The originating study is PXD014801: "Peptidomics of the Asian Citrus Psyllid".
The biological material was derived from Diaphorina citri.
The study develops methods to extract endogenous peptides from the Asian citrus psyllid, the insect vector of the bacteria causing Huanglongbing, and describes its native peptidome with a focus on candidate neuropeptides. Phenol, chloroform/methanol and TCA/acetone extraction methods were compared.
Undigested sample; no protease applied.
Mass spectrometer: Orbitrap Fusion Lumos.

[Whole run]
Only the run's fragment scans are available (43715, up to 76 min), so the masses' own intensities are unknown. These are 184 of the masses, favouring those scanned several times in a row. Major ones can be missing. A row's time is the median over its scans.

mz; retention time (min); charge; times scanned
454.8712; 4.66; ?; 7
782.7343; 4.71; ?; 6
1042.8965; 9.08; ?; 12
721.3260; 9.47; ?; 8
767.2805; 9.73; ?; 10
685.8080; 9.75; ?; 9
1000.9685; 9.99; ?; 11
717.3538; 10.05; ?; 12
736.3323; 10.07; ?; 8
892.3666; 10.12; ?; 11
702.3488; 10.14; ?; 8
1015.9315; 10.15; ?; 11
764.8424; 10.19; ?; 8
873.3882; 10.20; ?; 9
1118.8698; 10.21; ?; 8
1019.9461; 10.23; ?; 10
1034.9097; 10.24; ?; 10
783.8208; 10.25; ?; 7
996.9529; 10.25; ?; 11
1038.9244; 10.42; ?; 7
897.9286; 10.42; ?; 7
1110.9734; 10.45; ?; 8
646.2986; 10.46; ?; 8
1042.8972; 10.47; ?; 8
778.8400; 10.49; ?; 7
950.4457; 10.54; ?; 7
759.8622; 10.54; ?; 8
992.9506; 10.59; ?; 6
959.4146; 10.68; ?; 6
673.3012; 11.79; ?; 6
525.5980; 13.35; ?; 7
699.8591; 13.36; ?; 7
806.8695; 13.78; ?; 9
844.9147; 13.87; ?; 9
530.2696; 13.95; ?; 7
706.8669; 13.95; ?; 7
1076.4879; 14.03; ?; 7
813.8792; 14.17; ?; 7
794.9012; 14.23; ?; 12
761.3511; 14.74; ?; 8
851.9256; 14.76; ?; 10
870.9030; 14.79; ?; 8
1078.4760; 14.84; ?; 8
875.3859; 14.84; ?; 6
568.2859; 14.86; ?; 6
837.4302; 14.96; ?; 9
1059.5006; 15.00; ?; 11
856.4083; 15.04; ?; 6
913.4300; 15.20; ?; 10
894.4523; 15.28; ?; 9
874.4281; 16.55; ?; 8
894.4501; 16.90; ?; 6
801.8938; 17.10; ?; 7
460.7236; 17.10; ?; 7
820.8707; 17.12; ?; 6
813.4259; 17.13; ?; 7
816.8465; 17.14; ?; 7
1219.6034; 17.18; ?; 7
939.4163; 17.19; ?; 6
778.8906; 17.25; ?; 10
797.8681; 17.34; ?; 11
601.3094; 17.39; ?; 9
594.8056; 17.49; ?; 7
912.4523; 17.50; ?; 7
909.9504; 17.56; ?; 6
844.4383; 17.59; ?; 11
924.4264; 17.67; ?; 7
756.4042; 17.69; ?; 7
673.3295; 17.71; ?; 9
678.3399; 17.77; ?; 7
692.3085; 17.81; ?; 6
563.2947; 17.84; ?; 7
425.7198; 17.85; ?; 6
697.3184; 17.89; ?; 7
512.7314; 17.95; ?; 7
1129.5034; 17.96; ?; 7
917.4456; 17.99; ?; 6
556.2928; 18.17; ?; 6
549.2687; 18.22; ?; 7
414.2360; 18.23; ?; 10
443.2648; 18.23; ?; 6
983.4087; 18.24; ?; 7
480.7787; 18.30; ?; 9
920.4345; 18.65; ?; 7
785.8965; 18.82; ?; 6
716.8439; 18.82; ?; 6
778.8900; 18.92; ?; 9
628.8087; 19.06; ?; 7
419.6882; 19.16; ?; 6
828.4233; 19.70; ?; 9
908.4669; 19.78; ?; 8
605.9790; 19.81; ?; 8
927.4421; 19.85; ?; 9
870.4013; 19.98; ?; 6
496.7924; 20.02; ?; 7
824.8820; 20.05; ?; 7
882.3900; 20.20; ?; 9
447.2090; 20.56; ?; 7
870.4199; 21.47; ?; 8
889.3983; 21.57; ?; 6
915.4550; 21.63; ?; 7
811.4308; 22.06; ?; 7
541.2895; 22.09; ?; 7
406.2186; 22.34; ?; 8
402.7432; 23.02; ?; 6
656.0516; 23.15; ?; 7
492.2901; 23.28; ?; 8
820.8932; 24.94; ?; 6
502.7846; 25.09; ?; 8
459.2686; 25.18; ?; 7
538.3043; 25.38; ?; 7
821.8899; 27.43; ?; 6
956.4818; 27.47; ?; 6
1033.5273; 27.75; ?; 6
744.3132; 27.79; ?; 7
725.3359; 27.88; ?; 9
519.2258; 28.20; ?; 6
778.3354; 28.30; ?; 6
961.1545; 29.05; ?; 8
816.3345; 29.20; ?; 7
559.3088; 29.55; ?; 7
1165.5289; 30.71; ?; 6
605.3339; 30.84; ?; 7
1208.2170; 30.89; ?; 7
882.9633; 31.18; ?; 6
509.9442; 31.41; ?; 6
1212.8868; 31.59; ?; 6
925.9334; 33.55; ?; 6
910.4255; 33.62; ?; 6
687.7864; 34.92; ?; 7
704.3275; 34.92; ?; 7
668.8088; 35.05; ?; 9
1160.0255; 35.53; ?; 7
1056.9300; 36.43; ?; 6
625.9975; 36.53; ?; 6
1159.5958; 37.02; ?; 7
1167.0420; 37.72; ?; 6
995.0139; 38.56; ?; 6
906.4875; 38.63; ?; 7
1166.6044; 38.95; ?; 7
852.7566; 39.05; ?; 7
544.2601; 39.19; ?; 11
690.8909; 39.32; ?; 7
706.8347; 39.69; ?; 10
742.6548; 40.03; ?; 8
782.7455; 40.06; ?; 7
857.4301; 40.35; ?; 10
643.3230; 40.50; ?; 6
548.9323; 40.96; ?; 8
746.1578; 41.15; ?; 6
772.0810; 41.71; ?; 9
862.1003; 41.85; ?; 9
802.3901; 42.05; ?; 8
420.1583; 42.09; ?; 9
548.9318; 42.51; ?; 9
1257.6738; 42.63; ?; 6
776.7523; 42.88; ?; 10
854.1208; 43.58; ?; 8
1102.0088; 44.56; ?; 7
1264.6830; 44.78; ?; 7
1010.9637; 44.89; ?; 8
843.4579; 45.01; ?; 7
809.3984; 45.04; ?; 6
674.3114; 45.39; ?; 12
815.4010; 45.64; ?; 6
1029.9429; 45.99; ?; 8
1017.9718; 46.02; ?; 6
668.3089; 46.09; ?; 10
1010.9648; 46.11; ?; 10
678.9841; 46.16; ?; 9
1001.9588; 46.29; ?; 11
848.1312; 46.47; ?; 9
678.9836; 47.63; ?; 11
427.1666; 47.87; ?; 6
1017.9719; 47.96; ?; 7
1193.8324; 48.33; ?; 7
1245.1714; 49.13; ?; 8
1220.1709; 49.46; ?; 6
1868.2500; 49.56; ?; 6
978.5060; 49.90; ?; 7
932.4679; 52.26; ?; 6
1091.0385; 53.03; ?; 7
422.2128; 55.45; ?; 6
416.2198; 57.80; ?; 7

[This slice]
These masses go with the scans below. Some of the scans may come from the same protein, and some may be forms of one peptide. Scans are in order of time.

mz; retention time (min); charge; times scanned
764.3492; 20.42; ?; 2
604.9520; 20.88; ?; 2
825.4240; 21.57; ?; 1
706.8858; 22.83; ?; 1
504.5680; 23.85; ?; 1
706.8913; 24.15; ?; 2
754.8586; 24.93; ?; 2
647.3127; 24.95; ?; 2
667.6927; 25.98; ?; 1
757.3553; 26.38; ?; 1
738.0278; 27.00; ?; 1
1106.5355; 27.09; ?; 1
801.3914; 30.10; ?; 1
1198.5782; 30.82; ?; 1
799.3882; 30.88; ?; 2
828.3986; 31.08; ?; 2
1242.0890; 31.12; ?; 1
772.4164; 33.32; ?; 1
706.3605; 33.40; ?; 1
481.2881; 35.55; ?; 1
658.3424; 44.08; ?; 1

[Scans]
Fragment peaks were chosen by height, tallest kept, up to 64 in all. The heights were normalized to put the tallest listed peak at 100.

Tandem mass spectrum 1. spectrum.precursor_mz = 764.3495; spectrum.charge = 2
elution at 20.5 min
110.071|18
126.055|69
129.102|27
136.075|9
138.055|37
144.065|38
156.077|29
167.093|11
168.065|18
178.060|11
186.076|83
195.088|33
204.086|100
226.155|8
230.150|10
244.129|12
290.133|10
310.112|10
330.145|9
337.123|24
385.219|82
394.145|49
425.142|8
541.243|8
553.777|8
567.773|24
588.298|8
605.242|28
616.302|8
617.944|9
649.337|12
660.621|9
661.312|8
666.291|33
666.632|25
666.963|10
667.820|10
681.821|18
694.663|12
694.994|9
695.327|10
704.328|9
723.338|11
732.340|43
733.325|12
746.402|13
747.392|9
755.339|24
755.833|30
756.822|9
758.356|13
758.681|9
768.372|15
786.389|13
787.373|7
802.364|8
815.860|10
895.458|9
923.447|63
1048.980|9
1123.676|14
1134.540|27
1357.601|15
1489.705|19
Peak labels: 110.071 is immonium H, 136.075 is immonium Y, 330.145 is y3-CH4SO, 394.145 is y3, 541.243 is y5-CH4SO, 567.773 is b9++, 605.242 is y5, 616.302 is b10++, 649.337 is b5, 681.821 is b11++, 732.340 is parent-CH4SO++, 755.339 is parent-H2O++, 755.833 is parent-NH3++, 768.372 is b6-H2O, 786.389 is b6, 895.458 is a7, 923.447 is b7, 1134.540 is b9
Rank 1: ESYLRHHPNPMM[Oxidation]
How sure: 90%
Other possibilities: ESYLRHHPNPM[Oxidation]M, 10%
Localization is not certain.
Protein: PDZ and LIM domain protein 3 isoform X1 (LOC103517780, A0A1S3DG36)

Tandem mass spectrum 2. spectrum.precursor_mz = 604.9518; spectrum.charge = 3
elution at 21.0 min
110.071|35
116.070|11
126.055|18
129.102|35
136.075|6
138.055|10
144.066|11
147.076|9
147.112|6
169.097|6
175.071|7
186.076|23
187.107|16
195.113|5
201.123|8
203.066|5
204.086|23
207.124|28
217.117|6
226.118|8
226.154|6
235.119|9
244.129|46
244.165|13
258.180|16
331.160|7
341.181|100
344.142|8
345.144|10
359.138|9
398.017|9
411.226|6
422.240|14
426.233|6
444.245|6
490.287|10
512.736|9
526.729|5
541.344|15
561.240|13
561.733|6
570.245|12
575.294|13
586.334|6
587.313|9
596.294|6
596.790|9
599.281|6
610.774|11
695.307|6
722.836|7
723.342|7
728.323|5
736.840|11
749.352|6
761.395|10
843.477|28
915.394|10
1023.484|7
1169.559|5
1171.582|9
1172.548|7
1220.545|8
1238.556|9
Peak labels: 110.071 is immonium H, 136.075 is immonium Y, 147.076 is y1, 169.097 is int SV-H2O, 175.071 is a2, 187.107 is int SV, 195.113 is int PP, 201.123 is int SI, 203.066 is b2, 207.124 is int PH-CO, 226.118 is y2-H2O, 235.119 is int PH, 244.129 is y2, 341.181 is y3, 526.729 is b9++, 561.240 is b10-H2O++, 561.733 is b10-NH3++, 570.245 is b10++, 575.294 is y5, 599.281 is parent-NH3+++, 610.774 is b11-H2O++, 695.307 is b6, 728.323 is b13-NH3++, 736.840 is b13++, 749.352 is y13++, 761.395 is y7, 915.394 is b8, 1220.545 is b11-H2O, 1238.556 is b11
Rank 1: DSINHQYGHSVPHPPQ
How sure: 99%
Protein: PDZ and LIM domain protein 3 isoform X1 (LOC103517780, A0A1S3DG36)

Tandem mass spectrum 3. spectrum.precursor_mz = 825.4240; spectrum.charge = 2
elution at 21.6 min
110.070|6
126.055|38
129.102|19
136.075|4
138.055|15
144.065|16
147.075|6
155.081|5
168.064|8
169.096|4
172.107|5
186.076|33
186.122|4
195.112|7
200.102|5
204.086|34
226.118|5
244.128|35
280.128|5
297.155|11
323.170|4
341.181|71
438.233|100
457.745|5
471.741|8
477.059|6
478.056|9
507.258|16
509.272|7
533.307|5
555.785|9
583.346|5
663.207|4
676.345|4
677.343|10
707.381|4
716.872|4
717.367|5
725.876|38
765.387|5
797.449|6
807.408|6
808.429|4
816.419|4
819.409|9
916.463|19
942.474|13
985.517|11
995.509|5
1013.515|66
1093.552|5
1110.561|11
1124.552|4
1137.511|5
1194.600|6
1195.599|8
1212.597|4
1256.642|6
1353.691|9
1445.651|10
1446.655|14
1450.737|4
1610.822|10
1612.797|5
Peak labels: 110.070 is immonium H, 147.075 is y1, 169.096 is int AP, 172.107 is a2, 195.112 is int PP, 200.102 is b2, 226.118 is y2-H2O, 244.128 is y2, 280.128 is b3-NH3, 297.155 is b3, 323.170 is y3-H2O, 341.181 is y3, 438.233 is y4, 509.272 is y5, 533.307 is int PPPLQ, 677.343 is y13++, 716.872 is y14-H2O++, 717.367 is y14-NH3++, 725.876 is y14++, 816.419 is parent-H2O++, 1124.552 is b11-NH3, 1194.600 is b12-H2O, 1195.599 is b12-NH3, 1212.597 is b12, 1256.642 is y12, 1353.691 is y13, 1450.737 is y14
Rank 1: QAPPPLQSQGHAPPPQ
How sure: 99%
Protein: GATA zinc finger domain-containing protein 10-like (LOC103520656, A0A3Q0JGB3)

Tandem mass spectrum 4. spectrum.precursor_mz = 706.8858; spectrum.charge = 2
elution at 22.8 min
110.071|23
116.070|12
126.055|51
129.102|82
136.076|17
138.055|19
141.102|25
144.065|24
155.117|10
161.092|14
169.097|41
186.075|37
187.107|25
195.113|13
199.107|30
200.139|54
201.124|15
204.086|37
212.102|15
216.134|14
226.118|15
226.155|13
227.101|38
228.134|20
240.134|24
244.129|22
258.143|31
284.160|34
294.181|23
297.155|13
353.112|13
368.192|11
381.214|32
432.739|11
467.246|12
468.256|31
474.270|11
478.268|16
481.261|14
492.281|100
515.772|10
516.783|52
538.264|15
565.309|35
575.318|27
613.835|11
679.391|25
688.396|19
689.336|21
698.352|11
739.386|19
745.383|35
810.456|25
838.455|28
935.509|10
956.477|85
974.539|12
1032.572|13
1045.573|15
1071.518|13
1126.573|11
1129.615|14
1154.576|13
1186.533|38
Peak labels: 141.102 is a2, 169.097 is b2, 187.107 is y2, 226.118 is int PAG, 240.134 is b3, 284.160 is y3, 294.181 is int VPP, 297.155 is b4, 368.192 is b5, 381.214 is y4, 468.256 is b11++, 478.268 is y5, 516.783 is b12++, 565.309 is b13++, 575.318 is y6, 613.835 is b14++, 739.386 is b9, 810.456 is a10, 838.455 is b10, 935.509 is b11, 974.539 is y10, 1045.573 is y11, 1129.615 is b13
Rank 1: APAGAASGRVPPPPPA
How sure: 98%
Protein: dynamin GTPase (LOC103506794, A0A3Q0ISF9)

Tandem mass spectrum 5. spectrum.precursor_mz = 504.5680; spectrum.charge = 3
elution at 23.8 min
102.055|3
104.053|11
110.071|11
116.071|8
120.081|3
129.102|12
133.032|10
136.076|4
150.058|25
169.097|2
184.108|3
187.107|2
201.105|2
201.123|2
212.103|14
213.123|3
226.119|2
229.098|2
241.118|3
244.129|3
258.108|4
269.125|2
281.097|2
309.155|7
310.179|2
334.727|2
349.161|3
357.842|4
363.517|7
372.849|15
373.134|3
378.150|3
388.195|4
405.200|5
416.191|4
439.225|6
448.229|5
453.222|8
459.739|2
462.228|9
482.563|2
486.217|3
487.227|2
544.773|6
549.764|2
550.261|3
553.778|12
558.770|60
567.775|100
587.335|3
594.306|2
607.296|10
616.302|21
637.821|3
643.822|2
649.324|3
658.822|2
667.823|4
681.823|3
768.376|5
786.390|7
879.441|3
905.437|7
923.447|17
Against scan 1, this peptide measures about 16.00 Da lighter. Recurring here: that scan's b5, b6, b7, b9++, b10++ and b11++. Shifted by that mass: that scan's y3 to 378.150.
Peak labels: 102.055 is a1, 104.053 is immonium M, 110.071 is immonium H, 136.076 is immonium Y, 150.058 is y1, 184.108 is int PN-CO, 201.105 is int PM-CO, 212.103 is int PN, 229.098 is int PM, 281.097 is y2, 309.155 is int PNP, 349.161 is int HPN, 378.150 is y3, 453.222 is b7-H2O++, 462.228 is b7++, 486.217 is int HHPN, 558.770 is b9-H2O++, 567.775 is b9++, 607.296 is b10-H2O++, 616.302 is b10++, 649.324 is b5, 681.823 is b11++, 768.376 is b6-H2O, 786.390 is b6, 905.437 is b7-H2O, 923.447 is b7
Rank 1: ESYLRHHPNPMM
How sure: 99%
Protein: PDZ and LIM domain protein 3 isoform X1 (LOC103517780, A0A1S3DG36)

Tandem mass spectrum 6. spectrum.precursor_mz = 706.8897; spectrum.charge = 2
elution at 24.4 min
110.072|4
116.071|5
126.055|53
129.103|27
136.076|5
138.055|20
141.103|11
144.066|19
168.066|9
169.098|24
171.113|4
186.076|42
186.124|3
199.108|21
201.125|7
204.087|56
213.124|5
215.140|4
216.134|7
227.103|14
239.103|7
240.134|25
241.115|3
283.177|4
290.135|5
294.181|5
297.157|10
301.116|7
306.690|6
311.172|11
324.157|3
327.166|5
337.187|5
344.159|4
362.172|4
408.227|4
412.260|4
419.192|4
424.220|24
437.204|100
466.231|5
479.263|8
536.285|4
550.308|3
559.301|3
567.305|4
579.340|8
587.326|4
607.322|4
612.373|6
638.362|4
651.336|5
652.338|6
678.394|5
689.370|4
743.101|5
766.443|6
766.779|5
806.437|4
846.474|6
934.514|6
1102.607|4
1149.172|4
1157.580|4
Peak labels: 116.071 is y1, 141.103 is a2, 169.098 is b2, 213.124 is y2, 240.134 is b3, 337.187 is b4, 408.227 is b5, 536.285 is b7, 587.326 is y13++, 607.322 is b8
Rank 1: APAPAGAASGRVPPPP
How sure: 80%
Other possibilities: APAPAAGASGRVPPPP, 5%
The peaks leave doubt about the order of one residue pair.
Protein: dynamin GTPase (LOC103506794, A0A3Q0ISF9), if the peptide is right

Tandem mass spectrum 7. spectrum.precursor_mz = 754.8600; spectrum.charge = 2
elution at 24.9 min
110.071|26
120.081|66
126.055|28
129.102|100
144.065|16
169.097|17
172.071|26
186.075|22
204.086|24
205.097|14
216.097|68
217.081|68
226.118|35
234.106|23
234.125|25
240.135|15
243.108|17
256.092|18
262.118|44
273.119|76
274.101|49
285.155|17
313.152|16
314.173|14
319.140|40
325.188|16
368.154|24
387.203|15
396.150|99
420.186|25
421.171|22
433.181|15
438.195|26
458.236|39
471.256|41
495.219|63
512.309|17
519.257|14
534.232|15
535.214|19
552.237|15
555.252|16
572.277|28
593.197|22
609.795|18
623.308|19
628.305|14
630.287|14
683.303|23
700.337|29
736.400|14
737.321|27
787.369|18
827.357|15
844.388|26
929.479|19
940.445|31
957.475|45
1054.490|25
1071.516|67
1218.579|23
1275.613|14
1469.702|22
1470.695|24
Peak labels: 120.081 is immonium F, 172.071 is int GN, 205.097 is int FG, 216.097 is y2-H2O, 217.081 is y2-NH3, 234.106 is y2, 234.125 is int NF-CO, 243.108 is int NQ, 262.118 is int NF, 273.119 is y3-H2O, 274.101 is y3-NH3, 285.155 is int GIN, 313.152 is b3-NH3, 319.140 is int NFG, 387.203 is b4, 420.186 is y4-H2O, 421.171 is y4-NH3, 433.181 is int NFGN, 438.195 is y4, 458.236 is b5, 534.232 is y5-H2O, 535.214 is y5-NH3, 552.237 is y5, 555.252 is b6-NH3, 572.277 is b6, 609.795 is b12++, 683.303 is b7-NH3, 700.337 is b7, 787.369 is b8, 827.357 is b9-NH3, 844.388 is b9, 929.479 is a10, 940.445 is b10-NH3, 957.475 is b10, 1054.490 is b11-NH3, 1071.516 is b11, 1218.579 is b12, 1275.613 is b13
Rank 1: SNKGANQSGINFGNT
How sure: 99%
Protein: Transgelin (LOC103505812, A0A3Q0IKN8)

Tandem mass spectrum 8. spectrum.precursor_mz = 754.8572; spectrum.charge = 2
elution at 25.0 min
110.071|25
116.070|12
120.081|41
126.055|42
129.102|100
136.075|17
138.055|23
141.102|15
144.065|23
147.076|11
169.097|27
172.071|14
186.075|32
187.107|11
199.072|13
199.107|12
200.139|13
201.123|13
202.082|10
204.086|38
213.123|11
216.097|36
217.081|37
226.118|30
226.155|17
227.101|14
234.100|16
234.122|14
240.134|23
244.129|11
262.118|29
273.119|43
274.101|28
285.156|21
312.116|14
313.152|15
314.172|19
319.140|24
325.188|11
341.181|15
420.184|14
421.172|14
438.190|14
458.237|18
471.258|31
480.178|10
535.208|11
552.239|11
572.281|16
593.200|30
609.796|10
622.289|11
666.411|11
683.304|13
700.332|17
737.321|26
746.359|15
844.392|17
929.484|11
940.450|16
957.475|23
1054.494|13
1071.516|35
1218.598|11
Same precursor as scan 7 and at about the same time. Recurring here: scan 7's b7, b9, b10, b11, b12, b12++, y4 and y5.
Peak labels: 120.081 is immonium F, 202.082 is b2, 216.097 is y2-H2O, 217.081 is y2-NH3, 273.119 is y3-H2O, 274.101 is y3-NH3, 285.156 is int GIN, 313.152 is b3-NH3, 319.140 is int NFG, 420.184 is y4-H2O, 421.172 is y4-NH3, 438.190 is y4, 458.237 is b5, 535.208 is y5-NH3, 552.239 is y5, 572.281 is b6, 609.796 is b12++, 683.304 is b7-NH3, 700.332 is b7, 746.359 is parent-NH3++, 844.392 is b9, 929.484 is a10, 940.450 is b10-NH3, 957.475 is b10, 1054.494 is b11-NH3, 1071.516 is b11, 1218.598 is b12
Rank 1: SNKGANQSGINFGNT
How sure: 99%
Protein: Transgelin (LOC103505812, A0A3Q0IKN8)

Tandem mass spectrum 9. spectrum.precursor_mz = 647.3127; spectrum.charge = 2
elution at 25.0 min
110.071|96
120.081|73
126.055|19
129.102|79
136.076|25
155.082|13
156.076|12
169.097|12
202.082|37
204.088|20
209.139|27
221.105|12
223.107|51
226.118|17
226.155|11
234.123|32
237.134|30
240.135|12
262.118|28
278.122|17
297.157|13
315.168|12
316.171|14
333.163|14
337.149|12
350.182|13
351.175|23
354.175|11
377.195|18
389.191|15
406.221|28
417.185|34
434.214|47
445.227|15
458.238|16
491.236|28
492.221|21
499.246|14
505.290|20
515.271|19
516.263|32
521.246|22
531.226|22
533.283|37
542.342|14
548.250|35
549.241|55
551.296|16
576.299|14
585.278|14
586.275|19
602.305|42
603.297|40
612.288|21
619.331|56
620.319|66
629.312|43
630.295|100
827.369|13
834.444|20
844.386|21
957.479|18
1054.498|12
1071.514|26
Compared with scan 8, the neutral mass is about 215.09 Da lighter. Recurring here: that scan's b2, b5, b9, b10 and b11. Shifted by that mass: that scan's y4 to 223.107 (y2 here), y5 to 337.149 (y3 here).
Peak labels: 120.081 is immonium F, 202.082 is b2, 223.107 is y2, 337.149 is y3, 458.238 is b5, 827.369 is b9-NH3, 844.386 is b9, 957.479 is b10, 1054.498 is b11-NH3, 1071.514 is b11
Rank 1: SNKGANQSGINFG
How sure: 90%
Protein: Transgelin (LOC103505812, A0A3Q0IKN8)

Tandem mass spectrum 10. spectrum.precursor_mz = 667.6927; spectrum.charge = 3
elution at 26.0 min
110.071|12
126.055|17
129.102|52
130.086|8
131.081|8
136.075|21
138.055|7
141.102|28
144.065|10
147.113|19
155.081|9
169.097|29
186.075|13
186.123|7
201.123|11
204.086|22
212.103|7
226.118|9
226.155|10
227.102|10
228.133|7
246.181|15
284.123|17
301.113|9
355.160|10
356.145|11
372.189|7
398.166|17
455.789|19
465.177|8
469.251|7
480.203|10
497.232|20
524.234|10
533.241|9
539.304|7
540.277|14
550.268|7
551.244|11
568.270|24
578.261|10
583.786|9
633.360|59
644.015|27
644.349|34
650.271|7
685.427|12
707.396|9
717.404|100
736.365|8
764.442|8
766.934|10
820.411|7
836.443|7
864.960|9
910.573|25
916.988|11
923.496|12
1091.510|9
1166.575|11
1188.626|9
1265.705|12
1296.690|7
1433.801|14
Peak labels: 129.102 is y1-H2O, 130.086 is y1-NH3, 141.102 is a2, 147.113 is y1, 155.081 is int PG, 169.097 is b2, 201.123 is int TV, 226.118 is b3, 226.155 is int PK, 227.102 is int PE, 246.181 is y2, 284.123 is int PGE, 301.113 is int GEN, 355.160 is b4, 356.145 is int PEE, 398.166 is int PGEN, 455.789 is y9++, 497.232 is int PGENV, 524.234 is int PAPEE, 540.277 is a6, 550.268 is b6-H2O, 551.244 is b6-NH3, 568.270 is b6, 633.360 is y12++, 644.015 is y19+++, 644.349 is y19+++ 13C, 685.427 is y7, 717.404 is y14++, 736.365 is b8, 766.934 is y15++, 820.411 is b17-NH3++, 910.573 is y9, 916.988 is y18++, 1091.510 is b11, 1265.705 is y12, 1433.801 is y14
Rank 1: APGENVPAPEEPKAAPTVVK
How sure: 99%
Protein: UBX domain-containing protein 1-B-like (LOC103510149, A0A1S4ECK4)

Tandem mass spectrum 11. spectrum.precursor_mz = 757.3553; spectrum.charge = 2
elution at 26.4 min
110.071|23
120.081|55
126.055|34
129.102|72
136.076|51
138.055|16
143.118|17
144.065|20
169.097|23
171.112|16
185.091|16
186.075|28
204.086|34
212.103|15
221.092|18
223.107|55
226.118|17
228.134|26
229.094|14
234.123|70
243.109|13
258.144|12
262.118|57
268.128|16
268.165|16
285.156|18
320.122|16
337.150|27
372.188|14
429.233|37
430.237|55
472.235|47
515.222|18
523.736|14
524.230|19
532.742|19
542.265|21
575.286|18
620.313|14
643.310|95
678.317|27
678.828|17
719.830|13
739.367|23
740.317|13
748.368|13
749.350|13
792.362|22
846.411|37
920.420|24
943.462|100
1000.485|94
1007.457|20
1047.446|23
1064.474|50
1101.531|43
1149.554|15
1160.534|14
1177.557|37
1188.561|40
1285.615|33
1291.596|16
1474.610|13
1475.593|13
Relative to scan 9, this peptide measures about 220.09 Da heavier. Shared peaks include that scan's y2 and y3. Moved by the same mass: that scan's b5 to 678.317 (b7 here), b9 to 1064.474 (b11 here), b10 to 1177.557 (b12 here), b11 to 1291.596 (b13 here).
Peak labels: 120.081 is immonium F, 136.076 is immonium Y, 221.092 is b2, 223.107 is y2, 243.109 is int GAN, 258.144 is int SGI, 285.156 is int GIN, 320.122 is y3-NH3, 337.150 is y3, 372.188 is int SGIN, 523.736 is b11-H2O++, 524.230 is b11-NH3++, 532.742 is b11++, 678.317 is b7, 792.362 is b8, 920.420 is b9, 1007.457 is b10, 1047.446 is b11-NH3, 1064.474 is b11, 1160.534 is b12-NH3, 1177.557 is b12, 1291.596 is b13
Rank 1: YGSNKGANQSGINFG
How sure: 99%
Protein: Transgelin (LOC103505812, A0A3Q0IKN8)

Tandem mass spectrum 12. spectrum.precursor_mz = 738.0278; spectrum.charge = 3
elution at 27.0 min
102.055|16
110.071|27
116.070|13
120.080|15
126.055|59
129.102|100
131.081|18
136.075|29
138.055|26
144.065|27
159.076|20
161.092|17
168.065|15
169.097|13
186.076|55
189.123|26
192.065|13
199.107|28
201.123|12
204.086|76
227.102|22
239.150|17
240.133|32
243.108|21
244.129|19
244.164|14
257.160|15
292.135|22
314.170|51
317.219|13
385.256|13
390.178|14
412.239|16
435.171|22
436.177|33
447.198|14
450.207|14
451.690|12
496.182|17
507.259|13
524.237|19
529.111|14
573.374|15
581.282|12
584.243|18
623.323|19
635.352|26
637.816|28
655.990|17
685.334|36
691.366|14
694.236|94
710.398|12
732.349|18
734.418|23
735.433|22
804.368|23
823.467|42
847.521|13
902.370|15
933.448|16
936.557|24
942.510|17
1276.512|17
Peak labels: 102.055 is immonium E, 110.071 is immonium H, 120.080 is immonium F, 131.081 is a2, 136.075 is immonium Y, 159.076 is b2, 189.123 is y2, 317.219 is y3, 412.239 is y7++, 450.207 is b5, 573.374 is y5, 685.334 is y18+++, 732.349 is parent-NH3+++, 823.467 is y7, 936.557 is y8, 1276.512 is b12
Rank 1: ASPGHYEFGNSELSYKQKVA
How sure: 90%
Protein: PDZ and LIM domain protein 3 isoform X1 (LOC103517780, A0A1S3DG36)

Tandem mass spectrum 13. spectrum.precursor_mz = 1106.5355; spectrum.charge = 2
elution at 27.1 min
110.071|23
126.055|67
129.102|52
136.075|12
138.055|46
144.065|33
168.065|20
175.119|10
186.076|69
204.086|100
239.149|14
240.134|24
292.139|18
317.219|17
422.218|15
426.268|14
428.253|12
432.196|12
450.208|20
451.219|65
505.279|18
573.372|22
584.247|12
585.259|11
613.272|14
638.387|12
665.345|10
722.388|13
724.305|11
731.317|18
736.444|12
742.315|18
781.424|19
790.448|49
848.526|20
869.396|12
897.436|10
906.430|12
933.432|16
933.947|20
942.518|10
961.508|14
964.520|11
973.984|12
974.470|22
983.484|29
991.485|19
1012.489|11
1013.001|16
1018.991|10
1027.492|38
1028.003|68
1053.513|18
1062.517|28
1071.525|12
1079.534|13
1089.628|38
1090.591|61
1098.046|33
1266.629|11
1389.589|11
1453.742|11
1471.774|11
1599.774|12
Same neutral mass as scan 12, at another charge and at about the same time. The peaks in common include scan 12's b5, y3 and y5.
Peak labels: 110.071 is immonium H, 136.075 is immonium Y, 292.139 is int PGH, 317.219 is y3, 428.253 is y4-NH3, 432.196 is b5-H2O, 450.208 is b5, 573.372 is y5, 584.247 is int PGHYE, 613.272 is b6, 724.305 is b7-H2O, 731.317 is int PGHYEF, 736.444 is y6, 742.315 is b7, 1012.489 is b18++, 1018.991 is y18-NH3++, 1027.492 is y18++, 1053.513 is b19-NH3++, 1062.517 is y19-NH3++, 1389.589 is b13, 1453.742 is y13-NH3, 1599.774 is y14
Rank 1: ASPGHYEFGNSELSYKQKVA
How sure: 90%
Protein: PDZ and LIM domain protein 3 isoform X1 (LOC103517780, A0A1S3DG36)

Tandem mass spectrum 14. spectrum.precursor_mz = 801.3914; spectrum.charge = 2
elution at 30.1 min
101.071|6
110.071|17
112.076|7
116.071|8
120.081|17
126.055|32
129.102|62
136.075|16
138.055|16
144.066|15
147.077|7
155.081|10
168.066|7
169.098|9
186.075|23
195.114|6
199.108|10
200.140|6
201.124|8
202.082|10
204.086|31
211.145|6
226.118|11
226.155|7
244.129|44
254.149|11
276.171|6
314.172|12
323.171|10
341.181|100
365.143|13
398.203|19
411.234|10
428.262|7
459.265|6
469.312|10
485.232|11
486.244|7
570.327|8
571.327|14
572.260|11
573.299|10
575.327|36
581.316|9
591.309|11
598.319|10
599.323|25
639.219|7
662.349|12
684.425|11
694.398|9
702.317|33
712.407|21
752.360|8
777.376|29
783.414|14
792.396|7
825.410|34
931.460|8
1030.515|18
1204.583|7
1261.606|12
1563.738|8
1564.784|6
Peak labels: 101.071 is immonium Q, 120.081 is immonium F, 147.077 is y1, 226.118 is y2-H2O, 244.129 is y2, 254.149 is int PGV, 323.171 is y3-H2O, 341.181 is y3, 398.203 is y4, 485.232 is y5, 572.260 is y6, 573.299 is b5-H2O, 591.309 is b5, 662.349 is b6, 777.376 is b7, 792.396 is parent-H2O++, 825.410 is y9, 931.460 is b9, 1030.515 is b10, 1204.583 is b12, 1261.606 is b13
Rank 1: SDFKLADPGVSSGPPQ
How sure: 99%
Protein: GATA zinc finger domain-containing protein 10-like (LOC103520656, A0A3Q0JGB3)

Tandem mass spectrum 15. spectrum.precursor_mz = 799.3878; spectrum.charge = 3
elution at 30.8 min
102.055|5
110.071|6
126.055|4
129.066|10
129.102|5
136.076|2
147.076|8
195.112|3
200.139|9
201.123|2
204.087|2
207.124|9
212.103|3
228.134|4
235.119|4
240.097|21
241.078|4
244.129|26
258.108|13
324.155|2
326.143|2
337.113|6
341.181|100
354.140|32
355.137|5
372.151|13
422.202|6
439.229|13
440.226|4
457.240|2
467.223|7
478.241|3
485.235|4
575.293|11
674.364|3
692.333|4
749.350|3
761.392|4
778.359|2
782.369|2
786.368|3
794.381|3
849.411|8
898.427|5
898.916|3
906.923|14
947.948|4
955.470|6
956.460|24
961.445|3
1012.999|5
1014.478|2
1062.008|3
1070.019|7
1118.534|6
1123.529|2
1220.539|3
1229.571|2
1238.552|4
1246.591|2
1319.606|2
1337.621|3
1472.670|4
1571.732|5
Relative to scan 2, this peptide measures about 583.31 Da heavier. Shared peaks include scan 2's y1, y2, y3, y5, y7 and y13++. Shifted by that mass: that scan's b2 to 786.368 (b7 here).
Peak labels: 102.055 is a1, 110.071 is immonium H, 129.066 is y1-H2O, 136.076 is immonium Y, 147.076 is y1, 195.112 is int PP, 200.139 is int NI-CO, 201.123 is int SI, 207.124 is int PH-CO, 228.134 is int NI, 235.119 is int PH, 240.097 is b2-H2O, 241.078 is b2-NH3, 244.129 is y2, 258.108 is b2, 324.155 is y3-NH3, 341.181 is y3, 354.140 is b3-H2O, 372.151 is b3, 457.240 is a4, 467.223 is b4-H2O, 478.241 is y4, 485.235 is b4, 575.293 is y5, 674.364 is y6, 692.333 is y12++, 749.350 is y13++, 761.392 is y7, 786.368 is b7, 849.411 is y15++, 906.923 is y16++, 947.948 is y17-NH3++, 955.470 is y9, 956.460 is y17++, 1012.999 is y18++, 1070.019 is y19++, 1118.534 is y10, 1229.571 is y11-NH3, 1246.591 is y11
Rank 1: EQNIVDSINHQYGHSVPHPPQ
How sure: 99%
Protein: PDZ and LIM domain protein 3 isoform X1 (LOC103517780, A0A1S3DG36)

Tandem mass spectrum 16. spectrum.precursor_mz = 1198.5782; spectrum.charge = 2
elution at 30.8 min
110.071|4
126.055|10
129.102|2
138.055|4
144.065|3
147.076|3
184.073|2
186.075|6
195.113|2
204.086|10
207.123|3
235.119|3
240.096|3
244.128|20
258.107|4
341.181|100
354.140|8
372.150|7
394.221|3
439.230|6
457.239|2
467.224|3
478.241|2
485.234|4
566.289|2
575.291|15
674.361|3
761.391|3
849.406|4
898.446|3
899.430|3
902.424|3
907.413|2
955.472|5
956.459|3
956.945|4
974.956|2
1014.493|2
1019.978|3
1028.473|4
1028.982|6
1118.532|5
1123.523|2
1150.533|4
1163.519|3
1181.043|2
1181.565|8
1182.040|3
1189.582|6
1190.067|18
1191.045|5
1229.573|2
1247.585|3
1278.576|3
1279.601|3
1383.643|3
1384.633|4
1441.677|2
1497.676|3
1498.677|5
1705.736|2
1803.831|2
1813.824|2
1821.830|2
Same neutral mass as scan 15, in a different charge state and at about the same time. Recurring here: scan 15's y4, y5, y6, y7, y9, y10, y15++ and y17++.
Peak labels: 110.071 is immonium H, 147.076 is y1, 195.113 is int PP, 207.123 is int PH-CO, 235.119 is int PH, 240.096 is b2-H2O, 244.128 is y2, 258.107 is b2, 341.181 is y3, 354.140 is b3-H2O, 372.150 is b3, 457.239 is a4, 467.224 is b4-H2O, 478.241 is y4, 485.234 is b4, 566.289 is b5-H2O, 575.291 is y5, 674.361 is y6, 761.391 is y7, 849.406 is y15++, 898.446 is y8, 899.430 is b8, 902.424 is b16-H2O++, 955.472 is y9, 956.459 is y17++, 1019.978 is b18-NH3++, 1028.473 is b18++, 1028.982 is b18++ 13C, 1118.532 is y10, 1150.533 is b10, 1189.582 is parent-H2O++, 1190.067 is parent-NH3++, 1229.573 is y11-NH3, 1383.643 is y12, 1441.677 is b12, 1497.676 is y13, 1498.677 is b13, 1705.736 is b15-NH3, 1803.831 is b16-H2O, 1821.830 is b16
Rank 1: EQNIVDSINHQYGHSVPHPPQ
How sure: 99%
Protein: PDZ and LIM domain protein 3 isoform X1 (LOC103517780, A0A1S3DG36)

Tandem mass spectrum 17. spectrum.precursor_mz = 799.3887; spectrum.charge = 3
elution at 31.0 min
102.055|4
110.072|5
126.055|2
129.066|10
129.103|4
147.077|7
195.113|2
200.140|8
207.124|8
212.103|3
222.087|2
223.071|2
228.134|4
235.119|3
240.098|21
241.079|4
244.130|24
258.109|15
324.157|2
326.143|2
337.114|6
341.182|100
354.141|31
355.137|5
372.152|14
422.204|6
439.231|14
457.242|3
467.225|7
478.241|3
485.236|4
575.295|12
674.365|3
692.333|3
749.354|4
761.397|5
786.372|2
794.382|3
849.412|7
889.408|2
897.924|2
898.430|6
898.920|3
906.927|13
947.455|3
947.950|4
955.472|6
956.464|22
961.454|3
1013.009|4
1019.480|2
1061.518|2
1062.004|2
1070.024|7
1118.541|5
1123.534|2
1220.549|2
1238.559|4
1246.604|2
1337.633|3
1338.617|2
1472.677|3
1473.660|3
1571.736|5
The same neutral mass as scan 16, at another charge and at about the same time. Recurring here: scan 16's y4, y5, y6, y7, y9, y10, y15++ and y17++.
Peak labels: 102.055 is a1, 110.072 is immonium H, 129.066 is y1-H2O, 147.077 is y1, 195.113 is int PP, 200.140 is int NI-CO, 207.124 is int PH-CO, 228.134 is int NI, 235.119 is int PH, 240.098 is b2-H2O, 241.079 is b2-NH3, 244.130 is y2, 258.109 is b2, 324.157 is y3-NH3, 341.182 is y3, 354.141 is b3-H2O, 372.152 is b3, 457.242 is a4, 467.225 is b4-H2O, 478.241 is y4, 485.236 is b4, 575.295 is y5, 674.365 is y6, 692.333 is y12++, 749.354 is y13++, 761.397 is y7, 786.372 is b7, 849.412 is y15++, 897.924 is y16-H2O++, 906.927 is y16++, 947.455 is y17-H2O++, 947.950 is y17-NH3++, 955.472 is y9, 956.464 is y17++, 1013.009 is y18++, 1019.480 is b18-H2O++, 1061.518 is y19-NH3++, 1070.024 is y19++, 1118.541 is y10, 1246.604 is y11
Rank 1: EQNIVDSINHQYGHSVPHPPQ
How sure: 99%
Protein: PDZ and LIM domain protein 3 isoform X1 (LOC103517780, A0A1S3DG36)

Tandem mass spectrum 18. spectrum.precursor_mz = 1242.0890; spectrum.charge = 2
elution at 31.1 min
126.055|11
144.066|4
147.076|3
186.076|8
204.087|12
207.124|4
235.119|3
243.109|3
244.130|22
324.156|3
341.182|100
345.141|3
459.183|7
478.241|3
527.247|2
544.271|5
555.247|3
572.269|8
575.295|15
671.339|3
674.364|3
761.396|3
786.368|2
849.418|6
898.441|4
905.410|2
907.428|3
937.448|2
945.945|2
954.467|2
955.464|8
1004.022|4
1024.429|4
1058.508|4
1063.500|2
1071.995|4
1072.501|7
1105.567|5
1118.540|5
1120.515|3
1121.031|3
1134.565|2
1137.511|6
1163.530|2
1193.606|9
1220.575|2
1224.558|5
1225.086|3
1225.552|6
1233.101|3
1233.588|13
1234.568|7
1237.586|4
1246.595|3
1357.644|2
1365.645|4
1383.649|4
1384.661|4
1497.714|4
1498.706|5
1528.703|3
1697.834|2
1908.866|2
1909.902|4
Compared with scan 17, the neutral mass is about 87.02 Da heavier. The peaks in common include scan 17's y4, y5, y6, y7, y9, y10, y11 and y15++. Shifted by that mass: that scan's b4 to 572.269 (b5 here).
Peak labels: 147.076 is y1, 207.124 is int PH-CO, 235.119 is int PH, 243.109 is int QN, 244.130 is y2, 324.156 is y3-NH3, 341.182 is y3, 345.141 is b3, 459.183 is b4, 478.241 is y4, 544.271 is a5, 555.247 is b5-NH3, 572.269 is b5, 575.295 is y5, 671.339 is b6, 674.364 is y6, 761.396 is y7, 786.368 is b7, 849.418 is y15++, 898.441 is y8, 905.410 is b16++, 945.945 is b17-H2O++, 955.464 is y9, 1063.500 is b19-NH3++, 1071.995 is b19++, 1072.501 is b19++ 13C, 1118.540 is y10, 1120.515 is b20++, 1220.575 is b11-NH3, 1233.101 is parent-H2O++, 1233.588 is parent-NH3++, 1237.586 is b11, 1246.595 is y11, 1365.645 is b12, 1383.649 is y12, 1384.661 is y12 13C, 1497.714 is y13, 1498.706 is y13 13C, 1528.703 is b13, 1697.834 is y15, 1908.866 is b17
Rank 1: SEQNIVDSINHQYGHSVPHPPQ
How sure: 99%
Protein: PDZ and LIM domain protein 3 isoform X1 (LOC103517780, A0A1S3DG36)

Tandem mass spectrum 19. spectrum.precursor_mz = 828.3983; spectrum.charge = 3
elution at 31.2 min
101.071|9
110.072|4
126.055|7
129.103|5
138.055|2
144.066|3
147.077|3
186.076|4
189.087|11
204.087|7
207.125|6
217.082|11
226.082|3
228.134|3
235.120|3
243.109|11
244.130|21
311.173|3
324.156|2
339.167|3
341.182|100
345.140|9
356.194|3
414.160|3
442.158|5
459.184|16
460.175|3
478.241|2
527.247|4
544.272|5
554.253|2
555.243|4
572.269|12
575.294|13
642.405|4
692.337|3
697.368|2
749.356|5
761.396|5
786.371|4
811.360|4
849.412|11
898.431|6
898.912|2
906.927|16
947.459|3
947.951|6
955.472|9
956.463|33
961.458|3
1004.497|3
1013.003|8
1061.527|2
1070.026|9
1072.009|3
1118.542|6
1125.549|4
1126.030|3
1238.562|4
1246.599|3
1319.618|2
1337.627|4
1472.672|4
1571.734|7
Same neutral mass as scan 18, at another charge and at about the same time. The peaks in common include scan 18's y3, y4, y5, y7, y9, y10, y11 and y15++.
Peak labels: 101.071 is immonium Q, 110.072 is immonium H, 147.077 is y1, 189.087 is a2, 207.125 is int PH-CO, 217.082 is b2, 228.134 is int NI, 235.120 is int PH, 243.109 is int QN, 244.130 is y2, 324.156 is y3-NH3, 341.182 is y3, 345.140 is b3, 356.194 is int QNI, 442.158 is b4-NH3, 459.184 is b4, 478.241 is y4, 544.272 is a5, 554.253 is b5-H2O, 555.243 is b5-NH3, 572.269 is b5, 575.294 is y5, 692.337 is y12++, 749.356 is y13++, 761.396 is y7, 786.371 is b7, 849.412 is y15++, 906.927 is y16++, 947.459 is y17-H2O++, 947.951 is y17-NH3++, 955.472 is y9, 956.463 is y17++, 1004.497 is y18-NH3++, 1013.003 is y18++, 1070.026 is y19++, 1072.009 is b19++, 1118.542 is y10, 1125.549 is y20-NH3++, 1246.599 is y11
Rank 1: SEQNIVDSINHQYGHSVPHPPQ
How sure: 99%
Protein: PDZ and LIM domain protein 3 isoform X1 (LOC103517780, A0A1S3DG36)

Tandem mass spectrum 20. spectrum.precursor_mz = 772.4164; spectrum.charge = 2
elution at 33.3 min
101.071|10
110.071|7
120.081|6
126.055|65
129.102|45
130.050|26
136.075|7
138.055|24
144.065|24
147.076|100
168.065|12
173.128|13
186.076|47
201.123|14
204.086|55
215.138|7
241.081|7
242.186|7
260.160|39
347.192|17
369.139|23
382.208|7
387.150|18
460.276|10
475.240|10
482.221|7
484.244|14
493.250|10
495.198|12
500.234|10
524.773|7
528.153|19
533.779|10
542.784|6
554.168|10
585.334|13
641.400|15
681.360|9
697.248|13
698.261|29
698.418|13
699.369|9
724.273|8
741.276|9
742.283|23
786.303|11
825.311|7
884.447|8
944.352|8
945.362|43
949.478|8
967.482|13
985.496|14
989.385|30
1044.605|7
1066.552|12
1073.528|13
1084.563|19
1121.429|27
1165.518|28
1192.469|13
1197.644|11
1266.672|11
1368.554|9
Peak labels: 101.071 is immonium Q, 130.050 is y1-NH3, 147.076 is y1, 241.081 is b2-H2O, 260.160 is y2, 347.192 is y3, 369.139 is b3-H2O, 387.150 is b3, 460.276 is y4, 482.221 is b4-H2O, 484.244 is b9-H2O++, 493.250 is b9++, 500.234 is b4, 533.779 is b10-H2O++, 542.784 is b10++, 681.360 is b6-H2O, 699.369 is b6, 884.447 is b8, 967.482 is b9-H2O, 985.496 is b9, 1044.605 is y10, 1066.552 is b10-H2O, 1084.563 is b10, 1197.644 is b11, 1266.672 is b12-H2O
Rank 1: EEQLKAGQTVISLQ
How sure: 99%
Protein: Transgelin (LOC103505812, A0A3Q0IKN8)

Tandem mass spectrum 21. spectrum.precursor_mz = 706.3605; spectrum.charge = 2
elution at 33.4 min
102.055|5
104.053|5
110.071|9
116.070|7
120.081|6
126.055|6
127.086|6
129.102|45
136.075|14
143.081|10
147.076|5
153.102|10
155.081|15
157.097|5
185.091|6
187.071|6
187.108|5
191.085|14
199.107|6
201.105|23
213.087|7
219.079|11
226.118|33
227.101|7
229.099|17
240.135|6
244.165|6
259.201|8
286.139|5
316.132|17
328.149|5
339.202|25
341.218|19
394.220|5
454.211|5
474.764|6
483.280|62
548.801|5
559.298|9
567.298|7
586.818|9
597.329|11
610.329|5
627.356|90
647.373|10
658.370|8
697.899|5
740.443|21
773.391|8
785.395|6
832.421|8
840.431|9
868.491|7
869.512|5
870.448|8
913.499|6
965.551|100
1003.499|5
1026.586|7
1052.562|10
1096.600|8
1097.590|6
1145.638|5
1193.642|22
Peak labels: 104.053 is immonium M, 147.076 is y1, 191.085 is a2, 201.105 is int MP-CO, 219.079 is b2, 226.118 is int PQ, 229.099 is int MP, 316.132 is b3, 339.202 is int PQI, 454.211 is int PMPQ, 474.764 is y8-NH3++, 483.280 is y8++, 548.801 is y9++, 567.298 is int PMPQI, 597.329 is y10++, 610.329 is y5-NH3, 627.356 is y5, 740.443 is y6, 868.491 is y7, 965.551 is y8, 1096.600 is y9, 1193.642 is y10
Rank 1: SMPMPQIPQRVQ
How sure: 99%
Protein: dynamin GTPase (LOC103506794, A0A3Q0ISF9)

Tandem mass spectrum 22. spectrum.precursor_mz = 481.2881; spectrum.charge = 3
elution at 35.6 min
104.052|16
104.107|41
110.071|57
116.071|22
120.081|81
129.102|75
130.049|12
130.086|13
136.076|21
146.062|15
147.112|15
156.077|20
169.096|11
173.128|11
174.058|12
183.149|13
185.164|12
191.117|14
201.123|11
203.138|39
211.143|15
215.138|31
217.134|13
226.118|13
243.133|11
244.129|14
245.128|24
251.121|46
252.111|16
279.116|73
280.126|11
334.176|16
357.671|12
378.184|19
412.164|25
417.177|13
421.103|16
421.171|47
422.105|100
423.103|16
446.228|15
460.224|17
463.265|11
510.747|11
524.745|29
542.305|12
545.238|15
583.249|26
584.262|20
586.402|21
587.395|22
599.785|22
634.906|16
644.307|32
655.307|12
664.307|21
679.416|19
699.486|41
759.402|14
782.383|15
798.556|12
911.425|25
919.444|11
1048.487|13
Peak labels: 104.052 is immonium M, 129.102 is y1-H2O, 130.086 is y1-NH3, 146.062 is a1, 147.112 is y1, 174.058 is b1, 417.177 is b3, 542.305 is b9++, 545.238 is b4, 586.402 is y5, 634.906 is y11++, 644.307 is b5, 699.486 is y6, 798.556 is y7
Rank 1: [Acetyl]-MDKQVVLARVIK
How sure: 99%
Protein: Small ribosomal subunit protein eS28 (LOC103513573, A0A1S3D8G9)

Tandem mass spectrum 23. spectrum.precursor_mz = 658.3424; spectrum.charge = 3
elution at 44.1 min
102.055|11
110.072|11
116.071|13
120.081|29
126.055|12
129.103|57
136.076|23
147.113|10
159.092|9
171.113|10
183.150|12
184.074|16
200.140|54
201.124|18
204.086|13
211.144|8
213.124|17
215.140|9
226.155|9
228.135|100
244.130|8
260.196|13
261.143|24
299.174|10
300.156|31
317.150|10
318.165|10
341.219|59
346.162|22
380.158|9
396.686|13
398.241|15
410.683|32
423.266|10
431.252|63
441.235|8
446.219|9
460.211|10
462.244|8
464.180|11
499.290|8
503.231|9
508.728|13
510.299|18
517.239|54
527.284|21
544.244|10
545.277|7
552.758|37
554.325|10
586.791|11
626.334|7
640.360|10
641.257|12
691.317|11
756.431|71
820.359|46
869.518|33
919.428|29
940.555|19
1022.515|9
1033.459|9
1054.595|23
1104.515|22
Peak labels: 102.055 is immonium E, 110.072 is immonium H, 120.081 is immonium F, 129.103 is y1-H2O, 136.076 is immonium Y, 147.113 is y1, 183.150 is a2, 200.140 is int LN-CO, 211.144 is b2, 228.135 is int LN, 260.196 is y2, 299.174 is int NAL, 346.162 is b6++, 398.241 is int VNAL, 410.683 is b7++, 423.266 is y3, 462.244 is b4, 508.728 is b9-NH3++, 510.299 is y4, 517.239 is b9++, 544.244 is b10-NH3++, 552.758 is b10++, 691.317 is b6, 756.431 is y6, 820.359 is b7, 869.518 is y7, 919.428 is b8, 940.555 is y8, 1033.459 is b9, 1054.595 is y9, 1104.515 is b10
Rank 1: PLNHNDEVNALVFSYLK
How sure: 99%
Protein: Nucleolar protein dao-5-like (LOC103509548, A0A3Q0ITQ1)

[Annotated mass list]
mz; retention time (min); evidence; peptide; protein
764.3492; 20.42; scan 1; ESYLRHHPNPMM[Oxidation] (site uncertain); PDZ and LIM domain protein 3 isoform X1 (A0A1S3DG36)
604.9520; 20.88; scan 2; DSINHQYGHSVPHPPQ; PDZ and LIM domain protein 3 isoform X1 (A0A1S3DG36)
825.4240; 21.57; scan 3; QAPPPLQSQGHAPPPQ; GATA zinc finger domain-containing protein 10-like (A0A3Q0JGB3)
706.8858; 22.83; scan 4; APAGAASGRVPPPPPA; dynamin GTPase (A0A3Q0ISF9)
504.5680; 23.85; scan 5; ESYLRHHPNPMM; PDZ and LIM domain protein 3 isoform X1 (A0A1S3DG36)
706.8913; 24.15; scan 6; APAPAGAASGRVPPPP (uncertain); dynamin GTPase (A0A3Q0ISF9), if the peptide is right
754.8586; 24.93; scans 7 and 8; SNKGANQSGINFGNT; Transgelin (A0A3Q0IKN8)
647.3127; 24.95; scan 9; SNKGANQSGINFG; Transgelin (A0A3Q0IKN8)
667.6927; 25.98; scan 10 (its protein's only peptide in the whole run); APGENVPAPEEPKAAPTVVK; UBX domain-containing protein 1-B-like (A0A1S4ECK4) (rests on one peptide)
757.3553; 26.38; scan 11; YGSNKGANQSGINFG; Transgelin (A0A3Q0IKN8)
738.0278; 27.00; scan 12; ASPGHYEFGNSELSYKQKVA; PDZ and LIM domain protein 3 isoform X1 (A0A1S3DG36)
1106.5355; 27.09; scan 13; ASPGHYEFGNSELSYKQKVA; PDZ and LIM domain protein 3 isoform X1 (A0A1S3DG36)
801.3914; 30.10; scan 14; SDFKLADPGVSSGPPQ; GATA zinc finger domain-containing protein 10-like (A0A3Q0JGB3)
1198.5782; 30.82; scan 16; EQNIVDSINHQYGHSVPHPPQ; PDZ and LIM domain protein 3 isoform X1 (A0A1S3DG36)
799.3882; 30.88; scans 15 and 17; EQNIVDSINHQYGHSVPHPPQ; PDZ and LIM domain protein 3 isoform X1 (A0A1S3DG36)
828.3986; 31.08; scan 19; SEQNIVDSINHQYGHSVPHPPQ; PDZ and LIM domain protein 3 isoform X1 (A0A1S3DG36)
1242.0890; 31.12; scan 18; SEQNIVDSINHQYGHSVPHPPQ; PDZ and LIM domain protein 3 isoform X1 (A0A1S3DG36)
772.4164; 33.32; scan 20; EEQLKAGQTVISLQ; Transgelin (A0A3Q0IKN8)
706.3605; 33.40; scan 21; SMPMPQIPQRVQ; dynamin GTPase (A0A3Q0ISF9)
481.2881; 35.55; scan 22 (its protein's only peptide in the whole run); [Acetyl]-MDKQVVLARVIK; Small ribosomal subunit protein eS28 (A0A1S3D8G9) (rests on one peptide)
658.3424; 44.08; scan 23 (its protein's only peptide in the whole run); PLNHNDEVNALVFSYLK; Nucleolar protein dao-5-like (A0A3Q0ITQ1) (rests on one peptide)

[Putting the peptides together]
- Scans 1, 2, 5, 12, 13, 15, 16, 17, 18 and 19: 5 peptides of PDZ and LIM domain protein 3 isoform X1 (LOC103517780, A0A1S3DG36). These scans cover residues 190-201, 203-222 and 254-275 of its 388 residues.
- Scans 3 and 14: 2 peptides of GATA zinc finger domain-containing protein 10-like (LOC103520656, A0A3Q0JGB3). These scans cover residues 221-236 and 276-291 of its 342 residues.
- Scans 4 and 21: 2 peptides of dynamin GTPase (LOC103506794, A0A3Q0ISF9). These scans cover residues 740-755 and 830-841 of its 865 residues. Scan 6 may belong here too.
- Scans 7, 8, 9, 11 and 20: 4 peptides of Transgelin (LOC103505812, A0A3Q0IKN8). These scans cover residues 278-308 of its 311 residues.